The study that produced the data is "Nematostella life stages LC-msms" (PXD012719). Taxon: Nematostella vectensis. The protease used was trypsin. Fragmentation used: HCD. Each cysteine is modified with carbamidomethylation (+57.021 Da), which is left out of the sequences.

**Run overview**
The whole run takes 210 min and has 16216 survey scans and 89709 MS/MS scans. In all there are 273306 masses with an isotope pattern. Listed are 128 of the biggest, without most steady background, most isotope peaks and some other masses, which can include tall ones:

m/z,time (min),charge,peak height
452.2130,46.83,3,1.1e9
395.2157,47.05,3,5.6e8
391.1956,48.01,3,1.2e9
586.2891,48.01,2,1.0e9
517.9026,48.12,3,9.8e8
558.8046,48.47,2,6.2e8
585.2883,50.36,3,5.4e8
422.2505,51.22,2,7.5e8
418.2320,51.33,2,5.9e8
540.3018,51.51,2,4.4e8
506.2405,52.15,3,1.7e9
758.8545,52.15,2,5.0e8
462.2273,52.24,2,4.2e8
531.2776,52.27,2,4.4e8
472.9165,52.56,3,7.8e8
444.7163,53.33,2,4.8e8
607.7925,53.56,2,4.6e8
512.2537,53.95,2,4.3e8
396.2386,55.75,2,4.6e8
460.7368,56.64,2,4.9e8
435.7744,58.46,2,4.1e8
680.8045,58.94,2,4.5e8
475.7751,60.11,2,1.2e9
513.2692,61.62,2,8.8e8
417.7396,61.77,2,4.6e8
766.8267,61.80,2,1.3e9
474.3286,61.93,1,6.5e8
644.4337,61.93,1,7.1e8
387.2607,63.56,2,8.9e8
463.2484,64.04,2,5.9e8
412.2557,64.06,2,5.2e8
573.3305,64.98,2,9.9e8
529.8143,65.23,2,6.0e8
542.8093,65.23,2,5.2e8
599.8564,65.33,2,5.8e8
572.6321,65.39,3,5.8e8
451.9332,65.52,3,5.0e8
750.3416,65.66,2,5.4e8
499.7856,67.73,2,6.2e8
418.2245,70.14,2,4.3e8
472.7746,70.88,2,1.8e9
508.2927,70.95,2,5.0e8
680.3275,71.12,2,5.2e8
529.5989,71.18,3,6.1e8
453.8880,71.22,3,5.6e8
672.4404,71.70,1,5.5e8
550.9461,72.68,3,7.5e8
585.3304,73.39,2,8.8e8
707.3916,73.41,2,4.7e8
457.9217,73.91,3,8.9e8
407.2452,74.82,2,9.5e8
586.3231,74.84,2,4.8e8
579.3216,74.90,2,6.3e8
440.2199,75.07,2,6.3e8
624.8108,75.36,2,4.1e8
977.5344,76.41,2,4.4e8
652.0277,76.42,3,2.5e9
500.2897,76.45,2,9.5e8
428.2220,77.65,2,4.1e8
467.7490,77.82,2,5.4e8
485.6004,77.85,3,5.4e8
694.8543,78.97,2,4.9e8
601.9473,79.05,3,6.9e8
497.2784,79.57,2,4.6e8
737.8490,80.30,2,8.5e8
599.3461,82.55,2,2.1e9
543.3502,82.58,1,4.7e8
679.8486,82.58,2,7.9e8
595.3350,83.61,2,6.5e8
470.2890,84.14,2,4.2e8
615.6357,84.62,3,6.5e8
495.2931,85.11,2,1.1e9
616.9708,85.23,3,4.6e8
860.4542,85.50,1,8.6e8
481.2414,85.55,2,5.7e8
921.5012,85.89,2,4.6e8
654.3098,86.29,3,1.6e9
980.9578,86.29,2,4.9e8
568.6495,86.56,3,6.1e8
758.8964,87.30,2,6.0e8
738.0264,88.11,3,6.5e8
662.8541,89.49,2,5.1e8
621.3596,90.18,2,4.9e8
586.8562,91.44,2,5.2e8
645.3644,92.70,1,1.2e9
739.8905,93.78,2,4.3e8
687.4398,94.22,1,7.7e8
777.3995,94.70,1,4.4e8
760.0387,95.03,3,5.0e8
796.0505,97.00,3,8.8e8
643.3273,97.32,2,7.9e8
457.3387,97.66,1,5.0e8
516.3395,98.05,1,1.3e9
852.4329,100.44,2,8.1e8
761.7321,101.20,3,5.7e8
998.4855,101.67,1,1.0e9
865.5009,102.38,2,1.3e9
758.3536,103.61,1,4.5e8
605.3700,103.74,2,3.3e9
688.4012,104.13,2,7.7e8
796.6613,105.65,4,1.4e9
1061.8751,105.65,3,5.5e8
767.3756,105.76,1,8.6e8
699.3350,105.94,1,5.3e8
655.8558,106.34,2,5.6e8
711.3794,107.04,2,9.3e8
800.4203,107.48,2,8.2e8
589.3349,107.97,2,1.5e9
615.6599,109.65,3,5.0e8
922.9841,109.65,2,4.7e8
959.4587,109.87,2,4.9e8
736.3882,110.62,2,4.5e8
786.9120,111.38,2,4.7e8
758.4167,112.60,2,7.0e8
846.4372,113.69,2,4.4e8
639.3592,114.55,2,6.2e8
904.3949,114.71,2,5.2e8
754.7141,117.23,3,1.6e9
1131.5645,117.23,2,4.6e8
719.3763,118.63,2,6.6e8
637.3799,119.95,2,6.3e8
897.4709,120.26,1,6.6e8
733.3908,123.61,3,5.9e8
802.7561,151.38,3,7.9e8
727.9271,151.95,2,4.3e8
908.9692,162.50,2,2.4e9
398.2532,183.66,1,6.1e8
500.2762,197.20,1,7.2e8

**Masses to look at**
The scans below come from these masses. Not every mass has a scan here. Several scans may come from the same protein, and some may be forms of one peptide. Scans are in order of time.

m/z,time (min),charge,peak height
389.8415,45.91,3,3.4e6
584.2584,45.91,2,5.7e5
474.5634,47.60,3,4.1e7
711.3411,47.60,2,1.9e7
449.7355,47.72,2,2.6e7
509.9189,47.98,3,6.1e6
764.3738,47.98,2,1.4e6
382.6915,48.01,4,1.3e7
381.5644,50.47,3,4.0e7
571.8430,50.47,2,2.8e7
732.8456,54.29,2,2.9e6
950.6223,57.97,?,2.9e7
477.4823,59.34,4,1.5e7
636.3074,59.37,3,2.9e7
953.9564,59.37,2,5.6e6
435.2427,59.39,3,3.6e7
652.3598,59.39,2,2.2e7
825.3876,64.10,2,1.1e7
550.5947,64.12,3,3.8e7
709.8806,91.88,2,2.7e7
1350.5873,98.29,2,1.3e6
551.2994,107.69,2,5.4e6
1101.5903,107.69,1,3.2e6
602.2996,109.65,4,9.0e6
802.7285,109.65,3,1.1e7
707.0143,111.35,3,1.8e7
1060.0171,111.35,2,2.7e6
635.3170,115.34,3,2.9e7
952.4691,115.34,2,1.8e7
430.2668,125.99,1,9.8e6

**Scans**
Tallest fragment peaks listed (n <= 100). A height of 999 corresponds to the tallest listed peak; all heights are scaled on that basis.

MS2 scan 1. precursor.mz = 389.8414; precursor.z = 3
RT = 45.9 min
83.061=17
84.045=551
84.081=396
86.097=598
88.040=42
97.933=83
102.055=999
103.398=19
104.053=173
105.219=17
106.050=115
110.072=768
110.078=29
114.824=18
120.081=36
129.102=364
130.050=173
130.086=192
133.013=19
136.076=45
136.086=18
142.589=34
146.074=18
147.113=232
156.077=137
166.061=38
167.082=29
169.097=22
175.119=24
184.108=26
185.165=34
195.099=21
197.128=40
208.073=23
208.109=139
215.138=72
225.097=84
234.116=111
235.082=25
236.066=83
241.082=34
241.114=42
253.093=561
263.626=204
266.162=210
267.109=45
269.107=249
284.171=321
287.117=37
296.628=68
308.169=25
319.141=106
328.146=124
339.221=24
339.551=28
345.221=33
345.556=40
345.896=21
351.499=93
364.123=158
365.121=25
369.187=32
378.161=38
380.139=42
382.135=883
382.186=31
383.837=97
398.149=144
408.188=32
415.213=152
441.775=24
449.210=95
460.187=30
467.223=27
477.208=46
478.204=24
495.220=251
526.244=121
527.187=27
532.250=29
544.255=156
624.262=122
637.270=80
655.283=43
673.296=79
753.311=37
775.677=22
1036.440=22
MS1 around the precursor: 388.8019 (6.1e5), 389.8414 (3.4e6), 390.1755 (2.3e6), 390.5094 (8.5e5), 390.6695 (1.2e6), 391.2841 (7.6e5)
Assignment: DHELEEMHK
Confidence: 99%
Alternative assignments: -
Explained peaks:
| m/z | ion |
|---|---|
| 84.045 | E-H2O immonium |
| 84.081 | K-NH3 immonium |
| 86.097 | L/I immonium |
| 88.040 | a1 |
| 102.055 | E immonium |
| 104.053 | M immonium |
| 110.072 | H immonium |
| 129.102 | y1-H2O |
| 130.086 | y1-NH3 |
| 142.589 | y2++ |
| 147.113 | y1 |
| 208.109 | y3++ |
| 225.097 | a2 |
| 235.082 | b2-H2O |
| 241.114 | internal-MH-CO |
| 253.093 | b2 |
| 263.626 | y4-H2O++ |
| 266.162 | y2-H2O |
| 267.109 | internal-HE |
| 269.107 | internal-MH |
| 284.171 | y2 |
| 328.146 | y5-H2O++ |
| 351.499 | y8+++ |
| 364.123 | b3-H2O |
| 380.139 | internal-EMH-H2O |
| 382.135 | b3 |
| 383.837 | precursor-H2O+++ |
| 398.149 | internal-EMH |
| 415.213 | y3 |
| 449.210 | y7-H2O++ |
| 467.223 | a4 |
| 477.208 | b4-H2O |
| 495.220 | b4 |
| 526.244 | y4-H2O |
| 544.255 | y4 |
| 624.262 | b5 |
| 655.283 | y5-H2O |
| 673.296 | y5 |
| 753.311 | b6 |

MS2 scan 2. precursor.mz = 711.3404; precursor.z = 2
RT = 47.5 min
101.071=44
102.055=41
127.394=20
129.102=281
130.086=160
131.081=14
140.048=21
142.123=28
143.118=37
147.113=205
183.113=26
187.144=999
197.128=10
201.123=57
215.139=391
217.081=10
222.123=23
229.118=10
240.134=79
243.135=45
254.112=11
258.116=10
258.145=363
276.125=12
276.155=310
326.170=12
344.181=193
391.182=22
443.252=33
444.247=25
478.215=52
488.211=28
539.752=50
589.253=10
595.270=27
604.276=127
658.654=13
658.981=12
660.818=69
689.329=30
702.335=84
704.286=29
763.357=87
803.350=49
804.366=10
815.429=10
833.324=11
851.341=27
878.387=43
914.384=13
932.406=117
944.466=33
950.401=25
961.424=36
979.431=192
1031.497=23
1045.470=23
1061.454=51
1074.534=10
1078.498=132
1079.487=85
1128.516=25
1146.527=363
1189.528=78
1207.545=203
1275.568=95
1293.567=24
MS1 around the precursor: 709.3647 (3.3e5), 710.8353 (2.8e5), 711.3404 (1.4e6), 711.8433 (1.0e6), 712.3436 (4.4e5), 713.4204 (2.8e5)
Assignment: TLEVTDRESDEK
Confidence: 99%
Alternative assignments: -
Explained peaks:
| m/z | ion |
|---|---|
| 102.055 | E immonium |
| 129.102 | y1-H2O |
| 130.086 | y1-NH3 |
| 147.113 | y1 |
| 183.113 | internal-VT-H2O |
| 187.144 | a2 |
| 197.128 | b2-H2O |
| 201.123 | internal-VT |
| 215.139 | b2 |
| 217.081 | internal-TD |
| 229.118 | internal-EV |
| 243.135 | internal-LE |
| 258.145 | y2-H2O |
| 276.155 | y2 |
| 326.170 | b3-H2O |
| 344.181 | b3 |
| 391.182 | y3 |
| 443.252 | b4 |
| 478.215 | y4 |
| 488.211 | internal-DRES |
| 539.752 | y9++ |
| 589.253 | y5-H2O |
| 595.270 | y10-H2O++ |
| 604.276 | y10++ |
| 660.818 | y11++ |
| 702.335 | precursor-H2O++ |
| 763.357 | y6 |
| 815.429 | b7 |
| 878.387 | y7 |
| 944.466 | b8 |
| 961.424 | y8-H2O |
| 979.431 | y8 |
| 1031.497 | b9 |
| 1078.498 | y9 |
| 1128.516 | b10-H2O |
| 1146.527 | b10 |
| 1189.528 | y10-H2O |
| 1207.545 | y10 |
| 1275.568 | b11 |

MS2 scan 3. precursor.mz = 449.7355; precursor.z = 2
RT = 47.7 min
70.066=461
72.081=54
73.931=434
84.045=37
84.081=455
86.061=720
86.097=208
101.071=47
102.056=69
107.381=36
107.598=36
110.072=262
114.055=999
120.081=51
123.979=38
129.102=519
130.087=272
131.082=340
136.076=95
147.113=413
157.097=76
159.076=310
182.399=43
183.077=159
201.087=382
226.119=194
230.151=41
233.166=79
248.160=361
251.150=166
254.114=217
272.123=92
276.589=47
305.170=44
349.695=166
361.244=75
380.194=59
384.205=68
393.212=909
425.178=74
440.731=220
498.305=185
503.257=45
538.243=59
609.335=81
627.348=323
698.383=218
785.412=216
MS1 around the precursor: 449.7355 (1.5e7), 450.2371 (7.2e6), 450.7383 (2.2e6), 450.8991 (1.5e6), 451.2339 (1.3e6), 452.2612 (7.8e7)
Assignment: (ac)-ASAEHLTK
Confidence: 99%
Alternative assignments: -
Explained peaks:
| m/z | ion |
|---|---|
| 84.045 | E-H2O immonium |
| 84.081 | K-NH3 immonium |
| 86.061 | a1 |
| 86.097 | L/I immonium |
| 102.056 | E immonium |
| 110.072 | H immonium |
| 114.055 | b1 |
| 129.102 | y1-H2O |
| 130.087 | y1-NH3 |
| 131.082 | internal-SA-CO |
| 147.113 | y1 |
| 159.076 | internal-SA |
| 183.077 | b2-H2O |
| 201.087 | b2 |
| 230.151 | y2-H2O |
| 248.160 | y2 |
| 251.150 | internal-HL |
| 254.114 | b3-H2O |
| 272.123 | b3 |
| 305.170 | y5-H2O++ |
| 349.695 | y6++ |
| 361.244 | y3 |
| 380.194 | internal-EHL |
| 384.205 | y7-H2O++ |
| 393.212 | y7++ |
| 425.178 | internal-SAEH |
| 440.731 | precursor-H2O++ |
| 498.305 | y4 |
| 609.335 | y5-H2O |
| 627.348 | y5 |
| 698.383 | y6 |
| 785.412 | y7 |

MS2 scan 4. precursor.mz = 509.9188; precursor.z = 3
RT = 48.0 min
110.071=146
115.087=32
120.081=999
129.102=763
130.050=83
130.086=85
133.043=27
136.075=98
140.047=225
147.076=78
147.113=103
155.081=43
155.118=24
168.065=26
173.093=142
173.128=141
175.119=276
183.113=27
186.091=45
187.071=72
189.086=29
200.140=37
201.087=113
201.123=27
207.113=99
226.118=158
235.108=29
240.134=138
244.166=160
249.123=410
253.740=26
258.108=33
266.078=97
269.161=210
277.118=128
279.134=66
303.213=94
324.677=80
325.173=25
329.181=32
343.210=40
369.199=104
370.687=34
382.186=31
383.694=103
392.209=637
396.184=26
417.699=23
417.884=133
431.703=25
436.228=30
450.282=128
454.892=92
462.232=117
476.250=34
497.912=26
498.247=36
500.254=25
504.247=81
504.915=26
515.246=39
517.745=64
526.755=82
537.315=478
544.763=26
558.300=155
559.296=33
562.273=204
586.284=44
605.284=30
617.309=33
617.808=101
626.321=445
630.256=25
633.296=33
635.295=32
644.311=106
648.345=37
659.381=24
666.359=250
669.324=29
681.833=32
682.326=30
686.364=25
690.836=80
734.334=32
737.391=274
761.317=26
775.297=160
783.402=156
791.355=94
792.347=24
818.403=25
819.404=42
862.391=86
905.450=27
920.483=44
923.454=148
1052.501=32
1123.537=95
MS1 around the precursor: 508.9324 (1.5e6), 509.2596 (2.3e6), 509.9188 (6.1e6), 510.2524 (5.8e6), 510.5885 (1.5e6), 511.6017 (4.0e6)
Assignment: FEKAEGEAESFKR
Confidence: 99%
Alternative assignments: -
Explained peaks:
| m/z | ion |
|---|---|
| 120.081 | F immonium |
| 173.093 | internal-AE-CO |
| 175.119 | y1 |
| 187.071 | internal-EG |
| 200.140 | internal-KA |
| 201.087 | internal-AE |
| 207.113 | internal-SF-CO |
| 235.108 | internal-SF |
| 249.123 | a2 |
| 258.108 | internal-AEG |
| 269.161 | y4++ |
| 277.118 | b2 |
| 303.213 | y2 |
| 324.677 | y5-H2O++ |
| 325.173 | y5-NH3++ |
| 329.181 | internal-EKA |
| 369.199 | y6++ |
| 396.184 | b7++ |
| 417.884 | y11+++ |
| 431.703 | b8++ |
| 450.282 | y3 |
| 462.232 | y8++ |
| 476.250 | b4 |
| 504.247 | precursor-NH3+++ |
| 517.745 | y9-H2O++ |
| 526.755 | y9++ |
| 537.315 | y4 |
| 562.273 | y10++ |
| 617.309 | y11-H2O++ |
| 617.808 | y11-NH3++ |
| 626.321 | y11++ |
| 644.311 | b6-H2O |
| 648.345 | y5-H2O |
| 666.359 | y5 |
| 681.833 | y12-H2O++ |
| 682.326 | y12-NH3++ |
| 690.836 | y12++ |
| 737.391 | y6 |
| 791.355 | b7 |
| 862.391 | b8 |
| 905.450 | y8-H2O |
| 923.454 | y8 |
| 1052.501 | y9 |
| 1123.537 | y10 |

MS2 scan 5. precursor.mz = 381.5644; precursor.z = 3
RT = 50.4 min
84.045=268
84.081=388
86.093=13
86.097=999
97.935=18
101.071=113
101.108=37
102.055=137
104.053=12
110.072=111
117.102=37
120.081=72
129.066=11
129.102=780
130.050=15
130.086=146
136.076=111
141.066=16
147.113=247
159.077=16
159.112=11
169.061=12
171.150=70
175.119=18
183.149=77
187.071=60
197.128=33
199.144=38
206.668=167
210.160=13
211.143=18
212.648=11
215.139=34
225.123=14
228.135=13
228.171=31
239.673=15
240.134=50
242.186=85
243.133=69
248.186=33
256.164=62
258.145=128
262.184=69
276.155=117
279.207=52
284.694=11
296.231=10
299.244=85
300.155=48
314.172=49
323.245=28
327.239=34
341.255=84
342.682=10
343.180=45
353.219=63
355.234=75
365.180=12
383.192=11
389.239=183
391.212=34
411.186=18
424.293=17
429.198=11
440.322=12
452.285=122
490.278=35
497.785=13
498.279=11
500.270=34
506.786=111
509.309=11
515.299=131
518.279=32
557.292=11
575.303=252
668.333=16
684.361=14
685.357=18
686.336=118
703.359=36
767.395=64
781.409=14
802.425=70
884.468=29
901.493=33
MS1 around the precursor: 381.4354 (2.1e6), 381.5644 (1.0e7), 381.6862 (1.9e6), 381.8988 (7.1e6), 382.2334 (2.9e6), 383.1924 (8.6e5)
Assignment: IKVVQGELEK
Confidence: 99%
Alternative assignments: -
Explained peaks:
| m/z | ion |
|---|---|
| 84.045 | E-H2O immonium |
| 84.081 | K-NH3 immonium |
| 86.097 | L/I immonium |
| 101.071 | Q immonium |
| 101.108 | K immonium |
| 102.055 | E immonium |
| 129.102 | y1-H2O |
| 130.086 | y1-NH3 |
| 147.113 | y1 |
| 159.077 | internal-GE-CO |
| 169.061 | internal-GE-H2O |
| 171.150 | internal-VV-CO |
| 187.071 | internal-GE |
| 199.144 | internal-VV |
| 215.139 | internal-EL-CO |
| 225.123 | internal-EL-H2O |
| 228.135 | internal-VQ |
| 228.171 | internal-KV |
| 242.186 | b2 |
| 243.133 | internal-EL |
| 258.145 | y2-H2O |
| 276.155 | y2 |
| 284.694 | b5++ |
| 300.155 | internal-GEL |
| 323.245 | b3-H2O |
| 327.239 | internal-KVV |
| 341.255 | b3 |
| 343.180 | y6-H2O++ |
| 389.239 | y3 |
| 429.198 | internal-GELE |
| 440.322 | b4 |
| 490.278 | b9-NH3++ |
| 500.270 | y4-H2O |
| 506.786 | y9-NH3++ |
| 515.299 | y9++ |
| 518.279 | y4 |
| 557.292 | y5-H2O |
| 575.303 | y5 |
| 685.357 | y6-H2O |
| 686.336 | y6-NH3 |
| 703.359 | y6 |
| 802.425 | y7 |
| 884.468 | y8-NH3 |
| 901.493 | y8 |

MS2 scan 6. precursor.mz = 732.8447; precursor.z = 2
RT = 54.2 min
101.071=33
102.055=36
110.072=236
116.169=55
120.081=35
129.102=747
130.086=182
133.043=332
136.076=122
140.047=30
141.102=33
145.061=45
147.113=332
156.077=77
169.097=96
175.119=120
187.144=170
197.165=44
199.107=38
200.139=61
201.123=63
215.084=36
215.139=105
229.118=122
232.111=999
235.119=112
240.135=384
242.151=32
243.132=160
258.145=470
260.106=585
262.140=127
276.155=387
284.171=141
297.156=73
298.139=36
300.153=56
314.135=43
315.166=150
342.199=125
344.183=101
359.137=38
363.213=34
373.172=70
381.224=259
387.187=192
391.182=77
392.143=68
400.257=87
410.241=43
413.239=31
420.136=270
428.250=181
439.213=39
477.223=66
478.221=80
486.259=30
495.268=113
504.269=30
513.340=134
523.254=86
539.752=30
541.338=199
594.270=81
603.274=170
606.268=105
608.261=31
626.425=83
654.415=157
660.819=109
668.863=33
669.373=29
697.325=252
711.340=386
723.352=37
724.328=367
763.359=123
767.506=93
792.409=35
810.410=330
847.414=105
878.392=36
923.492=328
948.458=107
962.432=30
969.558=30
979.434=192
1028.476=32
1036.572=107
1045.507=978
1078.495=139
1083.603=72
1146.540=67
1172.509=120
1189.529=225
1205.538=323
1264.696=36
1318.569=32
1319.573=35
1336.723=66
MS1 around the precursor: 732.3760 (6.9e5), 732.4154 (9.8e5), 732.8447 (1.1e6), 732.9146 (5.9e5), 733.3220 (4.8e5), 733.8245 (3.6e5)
Compared with scan 2, this peptide measures about 43.01 Da heavier. The peaks in common include scan 2's y3, y4, y6, y7, y8, y9, y9++ and y11++. Shifted by that mass: scan 2's b2 to 258.145, b3 to 387.187, b4 to 486.259, b10 to 1189.529, b11 to 1318.569.
Assignment: (carb)-TLEVTDRESDEK
Confidence: 90%
Alternative assignments: -
Explained peaks:
| m/z | ion |
|---|---|
| 102.055 | E immonium |
| 129.102 | y1-H2O |
| 130.086 | y1-NH3 |
| 145.061 | b1 |
| 147.113 | y1 |
| 240.135 | b2-H2O |
| 258.145 | b2 |
| 276.155 | y2 |
| 342.199 | internal-LEV |
| 373.172 | y3-H2O |
| 387.187 | b3 |
| 391.182 | y3 |
| 478.221 | y4 |
| 486.259 | b4 |
| 539.752 | y9++ |
| 660.819 | y11++ |
| 724.328 | precursor-NH3++ |
| 763.359 | y6 |
| 878.392 | y7 |
| 979.434 | y8 |
| 1078.495 | y9 |
| 1172.509 | b10-NH3 |
| 1189.529 | b10 |
| 1318.569 | b11 |
| 1319.573 | b11 13C |

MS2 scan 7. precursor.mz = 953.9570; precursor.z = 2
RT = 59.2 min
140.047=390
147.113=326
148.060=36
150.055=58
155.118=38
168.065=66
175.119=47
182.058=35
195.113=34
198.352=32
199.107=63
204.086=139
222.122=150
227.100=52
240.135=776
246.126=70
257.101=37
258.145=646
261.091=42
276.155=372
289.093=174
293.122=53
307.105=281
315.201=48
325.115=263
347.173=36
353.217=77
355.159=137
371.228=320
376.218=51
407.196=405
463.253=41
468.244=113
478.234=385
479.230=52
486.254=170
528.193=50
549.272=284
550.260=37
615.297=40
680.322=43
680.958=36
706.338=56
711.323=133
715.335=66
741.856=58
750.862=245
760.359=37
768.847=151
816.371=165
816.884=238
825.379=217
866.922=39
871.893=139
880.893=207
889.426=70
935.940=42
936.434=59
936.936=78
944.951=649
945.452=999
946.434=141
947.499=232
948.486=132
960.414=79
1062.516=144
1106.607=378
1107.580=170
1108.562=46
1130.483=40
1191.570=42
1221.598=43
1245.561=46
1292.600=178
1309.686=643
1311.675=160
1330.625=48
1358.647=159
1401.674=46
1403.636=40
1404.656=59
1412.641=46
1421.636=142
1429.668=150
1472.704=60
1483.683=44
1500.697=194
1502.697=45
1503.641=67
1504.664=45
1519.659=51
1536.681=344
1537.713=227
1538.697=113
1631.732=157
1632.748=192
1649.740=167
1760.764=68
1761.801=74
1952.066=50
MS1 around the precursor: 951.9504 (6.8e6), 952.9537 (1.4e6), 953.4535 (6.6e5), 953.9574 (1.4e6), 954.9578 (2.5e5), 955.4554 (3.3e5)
Assignment: EKIDETEDRELAAMEK
Confidence: 99%
Alternative assignments: -
Explained peaks:
| m/z | ion |
|---|---|
| 147.113 | y1 |
| 240.135 | b2-H2O |
| 258.145 | b2 |
| 261.091 | internal-ME |
| 276.155 | y2 |
| 353.217 | b3-H2O |
| 371.228 | b3 |
| 407.196 | y3 |
| 468.244 | b4-H2O |
| 478.234 | y4 |
| 486.254 | b4 |
| 549.272 | y5 |
| 615.297 | b5 |
| 706.338 | b12-H2O++ |
| 711.323 | y12++ |
| 715.335 | b12++ |
| 741.856 | b13-H2O++ |
| 750.862 | b13++ |
| 768.847 | y13++ |
| 816.371 | b14++ |
| 816.884 | y14-NH3++ |
| 825.379 | y14++ |
| 871.893 | b15-H2O++ |
| 880.893 | b15++ |
| 889.426 | y15++ |
| 944.951 | precursor-H2O++ |
| 945.452 | precursor-NH3++ |
| 947.499 | y8 |
| 960.414 | b8 |
| 1062.516 | y9 |
| 1191.570 | y10 |
| 1245.561 | b10 |
| 1292.600 | y11 |
| 1358.647 | b11 |
| 1401.674 | a12 |
| 1403.636 | y12-H2O |
| 1404.656 | y12-NH3 |
| 1412.641 | b12-NH3 |
| 1421.636 | y12 |
| 1429.668 | b12 |
| 1483.683 | b13-NH3 |
| 1500.697 | b13 |
| 1519.659 | y13-NH3 |
| 1536.681 | y13 |
| 1631.732 | b14 |
| 1632.748 | y14-NH3 |
| 1649.740 | y14 |

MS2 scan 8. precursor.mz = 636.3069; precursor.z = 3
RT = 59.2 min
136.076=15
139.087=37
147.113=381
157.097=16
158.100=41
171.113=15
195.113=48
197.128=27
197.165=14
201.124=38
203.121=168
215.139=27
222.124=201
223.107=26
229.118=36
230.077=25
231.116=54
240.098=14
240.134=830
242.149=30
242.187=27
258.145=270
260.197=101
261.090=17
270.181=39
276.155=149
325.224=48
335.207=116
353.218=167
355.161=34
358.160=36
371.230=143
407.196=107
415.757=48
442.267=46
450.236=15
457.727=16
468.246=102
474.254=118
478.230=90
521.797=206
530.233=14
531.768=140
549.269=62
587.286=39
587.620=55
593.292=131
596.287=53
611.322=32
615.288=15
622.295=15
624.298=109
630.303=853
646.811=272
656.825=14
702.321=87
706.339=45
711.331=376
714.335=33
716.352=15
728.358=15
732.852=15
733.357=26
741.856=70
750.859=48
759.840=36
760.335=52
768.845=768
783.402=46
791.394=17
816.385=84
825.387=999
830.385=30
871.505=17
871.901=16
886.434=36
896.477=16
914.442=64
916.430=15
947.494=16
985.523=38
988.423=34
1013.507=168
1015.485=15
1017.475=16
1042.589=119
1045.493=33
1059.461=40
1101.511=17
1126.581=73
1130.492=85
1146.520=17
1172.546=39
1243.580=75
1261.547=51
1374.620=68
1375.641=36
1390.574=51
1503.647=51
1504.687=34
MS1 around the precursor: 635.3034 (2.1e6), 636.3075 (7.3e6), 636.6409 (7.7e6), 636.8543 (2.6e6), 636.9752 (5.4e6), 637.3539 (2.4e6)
Same neutral mass as scan 7, at another charge and at about the same time. Recurring here: scan 7's y2, y3, y4, y5, y8, y12++, y13++ and y14++.
Assignment: EKIDETEDRELAAMEK
Confidence: 99%
Alternative assignments: -
Explained peaks:
| m/z | ion |
|---|---|
| 147.113 | y1 |
| 201.124 | internal-ID-CO |
| 229.118 | internal-ID |
| 240.134 | b2-H2O |
| 242.187 | internal-KI |
| 258.145 | b2 |
| 261.090 | internal-ME |
| 276.155 | y2 |
| 353.218 | b3-H2O |
| 358.160 | internal-IDE |
| 371.230 | b3 |
| 407.196 | y3 |
| 468.246 | b4-H2O |
| 474.254 | y8++ |
| 478.230 | y4 |
| 531.768 | y9++ |
| 549.269 | y5 |
| 587.286 | y10-H2O++ |
| 593.292 | y15+++ |
| 596.287 | y10++ |
| 630.303 | precursor-H2O+++ |
| 646.811 | y11++ |
| 702.321 | y12-H2O++ |
| 706.339 | b12-H2O++ |
| 711.331 | y12++ |
| 716.352 | b6 |
| 741.856 | b13-H2O++ |
| 750.859 | b13++ |
| 759.840 | y13-H2O++ |
| 760.335 | y13-NH3++ |
| 768.845 | y13++ |
| 791.394 | y7 |
| 816.385 | b14++ |
| 825.387 | y14++ |
| 871.901 | b15-H2O++ |
| 947.494 | y8 |
| 1045.493 | y9-NH3 |

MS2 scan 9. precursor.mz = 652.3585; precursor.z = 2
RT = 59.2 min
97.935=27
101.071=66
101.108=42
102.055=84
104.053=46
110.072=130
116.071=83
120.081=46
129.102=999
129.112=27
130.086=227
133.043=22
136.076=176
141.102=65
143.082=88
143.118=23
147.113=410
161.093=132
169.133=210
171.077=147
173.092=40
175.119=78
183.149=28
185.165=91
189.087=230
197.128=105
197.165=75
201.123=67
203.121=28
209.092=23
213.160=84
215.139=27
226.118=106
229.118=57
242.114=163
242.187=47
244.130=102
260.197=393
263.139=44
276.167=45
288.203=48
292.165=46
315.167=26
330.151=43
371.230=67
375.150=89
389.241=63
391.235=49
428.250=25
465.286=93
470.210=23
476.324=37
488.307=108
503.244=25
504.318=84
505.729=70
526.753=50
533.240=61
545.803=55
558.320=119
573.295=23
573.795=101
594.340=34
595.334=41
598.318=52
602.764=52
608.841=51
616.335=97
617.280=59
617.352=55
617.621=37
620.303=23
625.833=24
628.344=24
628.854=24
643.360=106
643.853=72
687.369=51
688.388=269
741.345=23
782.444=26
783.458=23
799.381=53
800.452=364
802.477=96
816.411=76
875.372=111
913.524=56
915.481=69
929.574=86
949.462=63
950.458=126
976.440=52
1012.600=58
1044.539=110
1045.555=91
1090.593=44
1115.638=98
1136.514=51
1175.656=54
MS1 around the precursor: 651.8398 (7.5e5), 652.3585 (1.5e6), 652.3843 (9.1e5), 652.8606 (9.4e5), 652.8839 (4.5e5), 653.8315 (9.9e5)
Assignment: STADKLAEVELK
Confidence: 99%
Alternative assignments: -
Explained peaks:
| m/z | ion |
|---|---|
| 101.108 | K immonium |
| 102.055 | E immonium |
| 129.102 | y1-H2O |
| 130.086 | y1-NH3 |
| 147.113 | y1 |
| 161.093 | a2 |
| 171.077 | b2-H2O |
| 189.087 | b2 |
| 242.114 | b3-H2O |
| 242.187 | y2-H2O |
| 260.197 | y2 |
| 315.167 | internal-ADK |
| 371.230 | y3-H2O |
| 375.150 | b4 |
| 389.241 | y3 |
| 428.250 | internal-ADKL |
| 465.286 | y8++ |
| 488.307 | y4 |
| 503.244 | b5 |
| 558.320 | y10++ |
| 598.318 | b6-H2O |
| 608.841 | y11++ |
| 616.335 | b6 |
| 617.352 | y5 |
| 643.360 | precursor-H2O++ |
| 643.853 | precursor-NH3++ |
| 687.369 | b7 |
| 688.388 | y6 |
| 783.458 | y7-H2O |
| 799.381 | b8-NH3 |
| 816.411 | b8 |
| 915.481 | b9 |
| 929.574 | y8 |
| 1115.638 | y10 |

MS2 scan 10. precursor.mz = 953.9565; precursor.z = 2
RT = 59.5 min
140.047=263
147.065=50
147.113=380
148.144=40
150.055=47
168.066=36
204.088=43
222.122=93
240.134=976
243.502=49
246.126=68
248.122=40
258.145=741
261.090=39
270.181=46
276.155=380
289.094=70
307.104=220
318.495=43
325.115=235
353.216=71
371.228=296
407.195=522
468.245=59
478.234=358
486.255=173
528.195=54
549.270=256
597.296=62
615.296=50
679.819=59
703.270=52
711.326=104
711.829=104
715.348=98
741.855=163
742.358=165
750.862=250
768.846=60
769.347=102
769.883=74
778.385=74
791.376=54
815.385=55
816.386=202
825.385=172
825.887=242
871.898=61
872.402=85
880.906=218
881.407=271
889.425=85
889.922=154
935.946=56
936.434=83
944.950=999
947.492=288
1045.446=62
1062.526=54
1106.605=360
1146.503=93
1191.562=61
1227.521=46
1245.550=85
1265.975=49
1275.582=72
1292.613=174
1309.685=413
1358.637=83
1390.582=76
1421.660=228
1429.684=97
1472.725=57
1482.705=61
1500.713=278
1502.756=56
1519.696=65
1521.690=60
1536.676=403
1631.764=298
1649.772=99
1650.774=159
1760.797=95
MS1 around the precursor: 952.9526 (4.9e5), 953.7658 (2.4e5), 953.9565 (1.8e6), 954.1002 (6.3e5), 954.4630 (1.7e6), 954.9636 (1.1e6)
The same neutral mass as scan 8, in a different charge state and at about the same time. Recurring here: that scan's y2, y3, y4, y5, y8, y12++, y13++ and y14++.
Assignment: EKIDETEDRELAAMEK
Confidence: 99%
Alternative assignments: -
Explained peaks:
| m/z | ion |
|---|---|
| 147.113 | y1 |
| 240.134 | b2-H2O |
| 258.145 | b2 |
| 261.090 | internal-ME |
| 276.155 | y2 |
| 353.216 | b3-H2O |
| 371.228 | b3 |
| 407.195 | y3 |
| 468.245 | b4-H2O |
| 478.234 | y4 |
| 486.255 | b4 |
| 549.270 | y5 |
| 597.296 | b5-H2O |
| 615.296 | b5 |
| 679.819 | b11++ |
| 711.326 | y12++ |
| 711.829 | y12++ 13C |
| 715.348 | b12++ |
| 741.855 | b13-H2O++ |
| 742.358 | b13-NH3++ |
| 750.862 | b13++ |
| 768.846 | y13++ |
| 769.347 | y13++ 13C |
| 816.386 | b14++ |
| 825.385 | y14++ |
| 825.887 | y14++ 13C |
| 871.898 | b15-H2O++ |
| 872.402 | b15-NH3++ |
| 880.906 | b15++ |
| 881.407 | b15++ 13C |
| 889.425 | y15++ |
| 889.922 | y15++ 13C |
| 944.950 | precursor-H2O++ |
| 947.492 | y8 |
| 1062.526 | y9 |
| 1191.562 | y10 |
| 1245.550 | b10 |
| 1275.582 | y11-NH3 |
| 1292.613 | y11 |
| 1358.637 | b11 |
| 1421.660 | y12 |
| 1429.684 | b12 |
| 1472.725 | a13 |
| 1482.705 | b13-H2O |
| 1500.713 | b13 |
| 1536.676 | y13 |
| 1631.764 | b14 |
| 1649.772 | y14 |
| 1650.774 | y14 13C |
| 1760.797 | b15 |

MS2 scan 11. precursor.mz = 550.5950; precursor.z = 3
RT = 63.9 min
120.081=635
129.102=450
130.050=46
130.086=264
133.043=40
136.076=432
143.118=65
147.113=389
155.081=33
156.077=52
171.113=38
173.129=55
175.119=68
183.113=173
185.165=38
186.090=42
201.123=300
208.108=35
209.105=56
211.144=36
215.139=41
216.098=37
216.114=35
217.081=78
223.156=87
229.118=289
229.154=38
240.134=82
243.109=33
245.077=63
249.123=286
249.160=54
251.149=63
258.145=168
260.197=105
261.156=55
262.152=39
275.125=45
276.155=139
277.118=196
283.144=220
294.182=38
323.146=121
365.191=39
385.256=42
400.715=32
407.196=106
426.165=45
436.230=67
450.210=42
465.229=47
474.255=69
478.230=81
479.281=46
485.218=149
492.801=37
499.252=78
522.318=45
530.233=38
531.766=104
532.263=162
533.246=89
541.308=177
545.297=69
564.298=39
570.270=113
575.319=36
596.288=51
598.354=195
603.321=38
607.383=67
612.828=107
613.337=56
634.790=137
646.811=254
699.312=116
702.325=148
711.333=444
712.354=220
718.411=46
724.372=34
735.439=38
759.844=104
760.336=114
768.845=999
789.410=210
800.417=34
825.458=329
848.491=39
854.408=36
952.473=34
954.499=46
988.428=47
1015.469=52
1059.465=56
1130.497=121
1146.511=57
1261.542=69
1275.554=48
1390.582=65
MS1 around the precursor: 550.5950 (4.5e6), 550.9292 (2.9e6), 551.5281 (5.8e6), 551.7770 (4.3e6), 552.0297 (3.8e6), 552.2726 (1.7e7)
Against scan 10, the neutral mass is about 257.14 Da lighter. Recurring here: that scan's y1, y2, y3, y4, y12++ and y13++. Shifted by that mass: that scan's b4 to 229.118 (b2 here), b10 to 988.428 (b8 here).
Assignment: IDETEDRELAAMEK
Confidence: 98%
Alternative assignments: -
Explained peaks:
| m/z | ion |
|---|---|
| 129.102 | y1-H2O |
| 130.086 | y1-NH3 |
| 147.113 | y1 |
| 201.123 | a2 |
| 229.118 | b2 |
| 258.145 | y2-H2O |
| 276.155 | y2 |
| 407.196 | y3 |
| 474.255 | y8++ |
| 478.230 | y4 |
| 531.766 | y9++ |
| 596.288 | y10++ |
| 646.811 | y11++ |
| 702.325 | y12-H2O++ |
| 711.333 | y12++ |
| 759.844 | y13-H2O++ |
| 760.336 | y13-NH3++ |
| 768.845 | y13++ |
| 988.428 | b8 |

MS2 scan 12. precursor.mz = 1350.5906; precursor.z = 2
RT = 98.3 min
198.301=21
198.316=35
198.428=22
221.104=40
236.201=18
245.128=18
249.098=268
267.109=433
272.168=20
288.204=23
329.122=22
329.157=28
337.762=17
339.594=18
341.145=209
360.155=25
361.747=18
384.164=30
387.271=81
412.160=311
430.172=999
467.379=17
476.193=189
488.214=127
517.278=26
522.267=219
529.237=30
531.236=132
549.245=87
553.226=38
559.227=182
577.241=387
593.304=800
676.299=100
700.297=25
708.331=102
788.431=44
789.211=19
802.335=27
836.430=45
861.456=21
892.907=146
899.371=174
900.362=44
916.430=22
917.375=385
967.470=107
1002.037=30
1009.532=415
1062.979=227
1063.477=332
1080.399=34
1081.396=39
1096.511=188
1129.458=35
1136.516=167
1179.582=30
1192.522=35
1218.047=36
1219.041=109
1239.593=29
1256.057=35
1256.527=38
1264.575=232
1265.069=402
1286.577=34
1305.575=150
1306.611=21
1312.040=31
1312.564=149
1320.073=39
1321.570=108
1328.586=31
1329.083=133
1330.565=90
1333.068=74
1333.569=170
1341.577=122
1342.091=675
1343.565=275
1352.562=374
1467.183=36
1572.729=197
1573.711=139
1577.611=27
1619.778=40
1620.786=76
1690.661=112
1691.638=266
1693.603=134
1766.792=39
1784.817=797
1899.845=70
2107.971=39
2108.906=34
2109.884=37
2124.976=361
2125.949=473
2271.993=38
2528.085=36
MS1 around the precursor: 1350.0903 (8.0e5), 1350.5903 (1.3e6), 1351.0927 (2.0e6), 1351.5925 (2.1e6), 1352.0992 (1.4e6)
Assignment: GDRAEMMCEHLMNDFTGTSEVLR isolated at M+1
Confidence: 35%
Alternative assignments: -
Explained peaks:
| m/z | ion |
|---|---|
| 288.204 | y2 |
| 329.157 | b3 |
| 387.271 | y3 |
| 529.237 | b5 |
| 1009.532 | y9 |
| 1080.399 | b9 |
| 1081.396 | b9 13C |
| 1312.564 | y22-H2O++ |
| 1321.570 | y22++ |
| 1341.577 | precursor-NH3++ |
| 1619.778 | y14 |
| 1620.786 | y14 13C |
| 1690.661 | b14 |

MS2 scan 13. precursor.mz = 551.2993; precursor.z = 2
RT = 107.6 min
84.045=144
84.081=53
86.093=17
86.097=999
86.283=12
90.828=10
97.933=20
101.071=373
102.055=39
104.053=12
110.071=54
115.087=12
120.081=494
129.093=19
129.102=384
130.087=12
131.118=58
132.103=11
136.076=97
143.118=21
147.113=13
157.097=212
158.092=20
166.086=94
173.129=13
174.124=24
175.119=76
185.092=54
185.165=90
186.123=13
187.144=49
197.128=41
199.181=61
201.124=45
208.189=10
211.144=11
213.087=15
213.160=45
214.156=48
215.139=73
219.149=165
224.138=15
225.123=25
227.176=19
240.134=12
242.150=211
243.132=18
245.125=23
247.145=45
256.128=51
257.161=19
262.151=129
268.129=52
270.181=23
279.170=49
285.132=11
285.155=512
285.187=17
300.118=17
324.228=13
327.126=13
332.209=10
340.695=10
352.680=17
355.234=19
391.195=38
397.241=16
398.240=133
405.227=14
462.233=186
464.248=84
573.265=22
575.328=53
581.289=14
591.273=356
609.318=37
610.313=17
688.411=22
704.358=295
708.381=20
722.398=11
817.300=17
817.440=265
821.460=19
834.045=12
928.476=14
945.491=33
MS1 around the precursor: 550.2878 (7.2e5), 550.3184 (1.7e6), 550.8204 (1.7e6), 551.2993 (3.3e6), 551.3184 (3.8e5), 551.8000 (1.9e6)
Assignment: (carb)-IQLIEAESR
Confidence: 90%
Alternative assignments: -
Explained peaks:
| m/z | ion |
|---|---|
| 84.045 | E-H2O immonium |
| 86.097 | L/I immonium |
| 101.071 | Q immonium |
| 102.055 | E immonium |
| 129.102 | a1 |
| 157.097 | b1 |
| 158.092 | y1-NH3 |
| 175.119 | y1 |
| 199.181 | internal-LI-CO |
| 214.156 | internal-QL-CO |
| 215.139 | internal-IE-CO |
| 225.123 | internal-IE-H2O |
| 227.176 | internal-LI |
| 242.150 | internal-QL |
| 243.132 | internal-IE |
| 245.125 | y2-NH3 |
| 257.161 | a2 |
| 262.151 | y2 |
| 268.129 | b2-NH3 |
| 285.155 | b2 |
| 352.680 | y6++ |
| 355.234 | internal-QLI |
| 391.195 | y3 |
| 398.240 | b3 |
| 462.233 | y4 |
| 464.248 | y8-H2O++ |
| 573.265 | y5-H2O |
| 591.273 | y5 |
| 704.358 | y6 |
| 817.440 | y7 |
| 928.476 | y8-NH3 |
| 945.491 | y8 |

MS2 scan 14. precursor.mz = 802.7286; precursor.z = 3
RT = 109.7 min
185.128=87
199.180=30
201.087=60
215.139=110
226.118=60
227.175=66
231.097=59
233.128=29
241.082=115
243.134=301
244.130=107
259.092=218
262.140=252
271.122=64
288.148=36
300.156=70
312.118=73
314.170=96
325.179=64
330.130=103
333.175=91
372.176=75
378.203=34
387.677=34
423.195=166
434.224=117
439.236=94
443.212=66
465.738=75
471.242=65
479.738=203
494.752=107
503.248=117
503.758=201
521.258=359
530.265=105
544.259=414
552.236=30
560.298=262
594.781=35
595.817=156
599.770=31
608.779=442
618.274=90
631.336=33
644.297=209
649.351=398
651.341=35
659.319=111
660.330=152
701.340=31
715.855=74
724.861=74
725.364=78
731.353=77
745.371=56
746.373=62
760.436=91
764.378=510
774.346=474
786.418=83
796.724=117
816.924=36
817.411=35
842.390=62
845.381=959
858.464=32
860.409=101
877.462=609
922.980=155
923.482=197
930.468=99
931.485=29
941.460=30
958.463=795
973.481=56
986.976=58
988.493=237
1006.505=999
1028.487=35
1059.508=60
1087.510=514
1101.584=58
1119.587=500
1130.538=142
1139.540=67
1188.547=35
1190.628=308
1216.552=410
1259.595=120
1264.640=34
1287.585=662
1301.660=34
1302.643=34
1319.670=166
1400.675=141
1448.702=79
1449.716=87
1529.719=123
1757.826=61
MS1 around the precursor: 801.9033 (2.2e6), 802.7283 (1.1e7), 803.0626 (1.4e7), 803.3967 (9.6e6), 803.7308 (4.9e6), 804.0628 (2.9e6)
Assignment: MRELEDALEEAIELDKSTADK
Confidence: 99%
Alternative assignments: -
Explained peaks:
| m/z | ion |
|---|---|
| 185.128 | internal-AL |
| 201.087 | internal-EA |
| 215.139 | internal-EL-CO |
| 231.097 | internal-EE-CO |
| 241.082 | internal-EE-H2O |
| 243.134 | internal-EL |
| 244.130 | y2-H2O |
| 259.092 | internal-EE |
| 262.140 | y2 |
| 271.122 | b2-NH3 |
| 288.148 | b2 |
| 300.156 | internal-DAL |
| 312.118 | internal-EEA-H2O |
| 314.170 | internal-ALE |
| 325.179 | y6++ |
| 330.130 | internal-EEA |
| 333.175 | y3 |
| 372.176 | internal-ELE |
| 387.677 | b6++ |
| 423.195 | b7++ |
| 434.224 | y4 |
| 439.236 | y8++ |
| 443.212 | internal-ALEE |
| 471.242 | internal-IELD |
| 479.738 | b8++ |
| 494.752 | y9-H2O++ |
| 503.248 | y5-H2O |
| 503.758 | y9++ |
| 521.258 | y5 |
| 544.259 | b9++ |
| 560.298 | y10++ |
| 595.817 | y11++ |
| 599.770 | b10-H2O++ |
| 608.779 | b10++ |
| 631.336 | y6-H2O |
| 644.297 | b11++ |
| 649.351 | y6 |
| 659.319 | b5 |
| 715.855 | y13-H2O++ |
| 724.861 | y13++ |
| 725.364 | y13++ 13C |
| 746.373 | y7-H2O |
| 764.378 | y7 |
| 774.346 | b6 |
| 796.724 | precursor-H2O+++ |
| 816.924 | y15++ |
| 845.381 | b7 |
| 877.462 | y8 |
| 930.468 | a8 |
| 958.463 | b8 |
| 986.976 | b17++ |
| 988.493 | y9-H2O |
| 1006.505 | y9 |
| 1059.508 | a9 |
| 1087.510 | b9 |
| 1101.584 | y10-H2O |
| 1119.587 | y10 |
| 1130.538 | b20++ |
| 1190.628 | y11 |
| 1216.552 | b10 |
| 1259.595 | a11 |
| 1287.585 | b11 |
| 1301.660 | y12-H2O |
| 1302.643 | y12-NH3 |
| 1319.670 | y12 |
| 1400.675 | b12 |
| 1448.702 | y13 |
| 1449.716 | y13 13C |
| 1529.719 | b13 |
| 1757.826 | b15 |

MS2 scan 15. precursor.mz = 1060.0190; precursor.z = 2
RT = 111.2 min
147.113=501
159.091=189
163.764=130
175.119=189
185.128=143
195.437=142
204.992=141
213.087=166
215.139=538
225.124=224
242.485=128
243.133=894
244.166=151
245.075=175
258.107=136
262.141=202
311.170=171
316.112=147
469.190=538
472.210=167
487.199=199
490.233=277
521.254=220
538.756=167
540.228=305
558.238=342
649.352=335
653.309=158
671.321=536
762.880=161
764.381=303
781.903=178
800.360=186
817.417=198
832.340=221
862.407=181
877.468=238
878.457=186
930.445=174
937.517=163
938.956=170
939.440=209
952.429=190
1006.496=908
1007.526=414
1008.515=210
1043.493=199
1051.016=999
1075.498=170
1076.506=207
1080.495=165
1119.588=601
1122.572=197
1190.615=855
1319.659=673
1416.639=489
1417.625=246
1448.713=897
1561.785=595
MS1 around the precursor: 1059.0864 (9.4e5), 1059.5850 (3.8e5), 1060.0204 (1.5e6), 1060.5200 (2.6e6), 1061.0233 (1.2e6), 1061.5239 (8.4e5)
Relative to scan 14, this peptide measures about 287.14 Da lighter. Recurring here: scan 14's y6, y7, y8, y9, y10, y11, y12 and y13. Shifted by that mass: scan 14's b6 to 487.199 (b4 here), b7 to 558.238 (b5 here), b8 to 671.321 (b6 here), b9 to 800.360 (b7 here).
Assignment: ELEDALEEAIELDKSTADK
Confidence: 99%
Alternative assignments: -
Explained peaks:
| m/z | ion |
|---|---|
| 147.113 | y1 |
| 185.128 | internal-AL |
| 215.139 | a2 |
| 225.124 | b2-H2O |
| 243.133 | b2 |
| 245.075 | internal-ED |
| 262.141 | y2 |
| 316.112 | internal-EDA |
| 469.190 | b4-H2O |
| 487.199 | b4 |
| 521.254 | y5 |
| 540.228 | b5-H2O |
| 558.238 | b5 |
| 649.352 | y6 |
| 653.309 | b6-H2O |
| 671.321 | b6 |
| 764.381 | y7 |
| 800.360 | b7 |
| 877.468 | y8 |
| 930.445 | y17-NH3++ |
| 938.956 | y17++ |
| 1006.496 | y9 |
| 1051.016 | precursor-H2O++ |
| 1119.588 | y10 |
| 1190.615 | y11 |
| 1319.659 | y12 |
| 1448.713 | y13 |
| 1561.785 | y14 |

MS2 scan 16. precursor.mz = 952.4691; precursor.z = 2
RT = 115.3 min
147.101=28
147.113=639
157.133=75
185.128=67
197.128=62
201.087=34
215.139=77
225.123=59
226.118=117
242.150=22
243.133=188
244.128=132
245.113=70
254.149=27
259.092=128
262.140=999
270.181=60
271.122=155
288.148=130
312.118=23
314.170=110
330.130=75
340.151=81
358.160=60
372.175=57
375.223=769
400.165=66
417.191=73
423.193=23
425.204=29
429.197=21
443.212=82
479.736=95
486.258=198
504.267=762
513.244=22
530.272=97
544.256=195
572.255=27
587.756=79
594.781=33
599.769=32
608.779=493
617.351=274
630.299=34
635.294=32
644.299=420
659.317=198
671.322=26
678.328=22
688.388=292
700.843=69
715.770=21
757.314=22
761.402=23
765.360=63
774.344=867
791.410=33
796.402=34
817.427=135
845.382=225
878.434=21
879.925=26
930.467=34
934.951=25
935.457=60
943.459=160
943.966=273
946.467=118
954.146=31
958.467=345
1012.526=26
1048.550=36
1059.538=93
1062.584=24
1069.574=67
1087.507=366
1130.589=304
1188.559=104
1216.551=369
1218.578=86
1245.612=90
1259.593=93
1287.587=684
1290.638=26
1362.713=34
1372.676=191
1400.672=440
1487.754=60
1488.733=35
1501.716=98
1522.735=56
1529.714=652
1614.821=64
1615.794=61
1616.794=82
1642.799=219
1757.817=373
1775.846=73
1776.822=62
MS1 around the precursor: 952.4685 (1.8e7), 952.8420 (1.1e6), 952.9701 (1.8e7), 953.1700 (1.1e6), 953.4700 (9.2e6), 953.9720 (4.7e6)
Relative to scan 14, the neutral mass is about 502.24 Da lighter. Recurring here: scan 14's b10, b10++, b11, b11++, b12, b13, b15 and y2. Moved by the same mass: that scan's y6 to 147.113 (y1 here), y8 to 375.223 (y3 here), y9 to 504.267 (y4 here), y10 to 617.351 (y5 here), y11 to 688.388 (y6 here).
Assignment: MRELEDALEEAIELDK
Confidence: 99%
Alternative assignments: -
Explained peaks:
| m/z | ion |
|---|---|
| 147.113 | y1 |
| 157.133 | internal-AL-CO |
| 185.128 | internal-AL |
| 201.087 | internal-EA |
| 215.139 | internal-EL-CO |
| 225.123 | internal-EL-H2O |
| 243.133 | internal-EL |
| 244.128 | y2-H2O |
| 245.113 | y2-NH3 |
| 259.092 | internal-EE |
| 262.140 | y2 |
| 271.122 | b2-NH3 |
| 288.148 | b2 |
| 312.118 | internal-EEA-H2O |
| 314.170 | internal-ALE |
| 330.130 | internal-EEA |
| 340.151 | internal-LED-H2O |
| 358.160 | internal-LED |
| 372.175 | internal-ELE |
| 375.223 | y3 |
| 400.165 | b3-NH3 |
| 417.191 | b3 |
| 429.197 | internal-LEDA |
| 443.212 | internal-ALEE |
| 479.736 | b8++ |
| 486.258 | y4-H2O |
| 504.267 | y4 |
| 513.244 | b4-NH3 |
| 530.272 | b4 |
| 544.256 | b9++ |
| 599.769 | b10-H2O++ |
| 608.779 | b10++ |
| 617.351 | y5 |
| 635.294 | b11-H2O++ |
| 644.299 | b11++ |
| 659.317 | b5 |
| 688.388 | y6 |
| 700.843 | b12++ |
| 757.314 | b6-NH3 |
| 765.360 | b13++ |
| 774.344 | b6 |
| 817.427 | y7 |
| 845.382 | b7 |
| 878.434 | y15-NH3++ |
| 930.467 | a8 |
| 943.459 | precursor-H2O++ |
| 943.966 | precursor-H2O++ 13C |
| 946.467 | y8 |
| 958.467 | b8 |
| 1087.507 | b9 |
| 1130.589 | y10 |
| 1188.559 | a10 |
| 1216.551 | b10 |
| 1245.612 | y11 |
| 1259.593 | a11 |
| 1287.587 | b11 |
| 1372.676 | a12 |
| 1400.672 | b12 |
| 1487.754 | y13 |
| 1501.716 | a13 |
| 1529.714 | b13 |
| 1616.794 | y14 |
| 1642.799 | b14 |
| 1757.817 | b15 |

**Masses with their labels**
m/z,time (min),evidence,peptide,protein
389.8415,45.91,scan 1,DHELEEMHK,Tropomyosin (A7SC63)
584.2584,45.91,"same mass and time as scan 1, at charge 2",DHELEEMHK,Tropomyosin (A7SC63)
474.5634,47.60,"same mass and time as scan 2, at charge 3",TLEVTDRESDEK,Tropomyosin (A7SC63)
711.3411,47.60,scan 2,TLEVTDRESDEK,Tropomyosin (A7SC63)
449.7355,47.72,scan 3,(ac)-ASAEHLTK,Tropomyosin (A7SC63)
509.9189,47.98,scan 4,FEKAEGEAESFKR,Tropomyosin (A7SC63)
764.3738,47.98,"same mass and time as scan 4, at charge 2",FEKAEGEAESFKR,Tropomyosin (A7SC63)
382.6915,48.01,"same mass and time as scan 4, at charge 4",FEKAEGEAESFKR,Tropomyosin (A7SC63)
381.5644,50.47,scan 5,IKVVQGELEK,Tropomyosin (A7SC63)
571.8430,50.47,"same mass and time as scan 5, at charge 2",IKVVQGELEK,Tropomyosin (A7SC63)
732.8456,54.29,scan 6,(carb)-TLEVTDRESDEK,Tropomyosin (A7SC63)
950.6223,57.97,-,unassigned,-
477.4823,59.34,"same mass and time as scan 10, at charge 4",EKIDETEDRELAAMEK,Tropomyosin (A7SC63)
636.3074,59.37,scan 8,EKIDETEDRELAAMEK,Tropomyosin (A7SC63)
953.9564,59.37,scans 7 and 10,EKIDETEDRELAAMEK,Tropomyosin (A7SC63)
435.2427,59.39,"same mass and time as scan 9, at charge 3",STADKLAEVELK,Tropomyosin (A7SC63)
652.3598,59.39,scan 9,STADKLAEVELK,Tropomyosin (A7SC63)
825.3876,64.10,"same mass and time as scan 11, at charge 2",IDETEDRELAAMEK,Tropomyosin (A7SC63)
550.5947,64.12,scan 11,IDETEDRELAAMEK,Tropomyosin (A7SC63)
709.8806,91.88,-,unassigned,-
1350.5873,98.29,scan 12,GDRAEMMCEHLMNDFTGTSEVLR isolated at M+1 (only a guess),"Tropomyosin (A7SC63), if the peptide is right"
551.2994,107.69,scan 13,(carb)-IQLIEAESR,Tropomyosin (A7SC63)
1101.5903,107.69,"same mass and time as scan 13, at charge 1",(carb)-IQLIEAESR,Tropomyosin (A7SC63)
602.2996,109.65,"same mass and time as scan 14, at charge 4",MRELEDALEEAIELDKSTADK,Tropomyosin (A7SC63)
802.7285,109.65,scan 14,MRELEDALEEAIELDKSTADK,Tropomyosin (A7SC63)
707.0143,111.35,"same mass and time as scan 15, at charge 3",ELEDALEEAIELDKSTADK,Tropomyosin (A7SC63)
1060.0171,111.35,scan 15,ELEDALEEAIELDKSTADK,Tropomyosin (A7SC63)
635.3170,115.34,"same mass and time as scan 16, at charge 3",MRELEDALEEAIELDK,Tropomyosin (A7SC63)
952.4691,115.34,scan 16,MRELEDALEEAIELDK,Tropomyosin (A7SC63)
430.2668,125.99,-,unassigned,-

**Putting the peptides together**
- Scans 1, 2, 3, 4, 5, 6, 7, 8, 9, 10, 11, 13, 14, 15 and 16: 12 peptides of Tropomyosin (NEMVEDRAFT_v1g210012, A7SC63). These scans cover residues 2-9, 19-34, 42-54, 56-64, 74-82 and 93-142 of its 281 residues. Scan 12 may belong here too.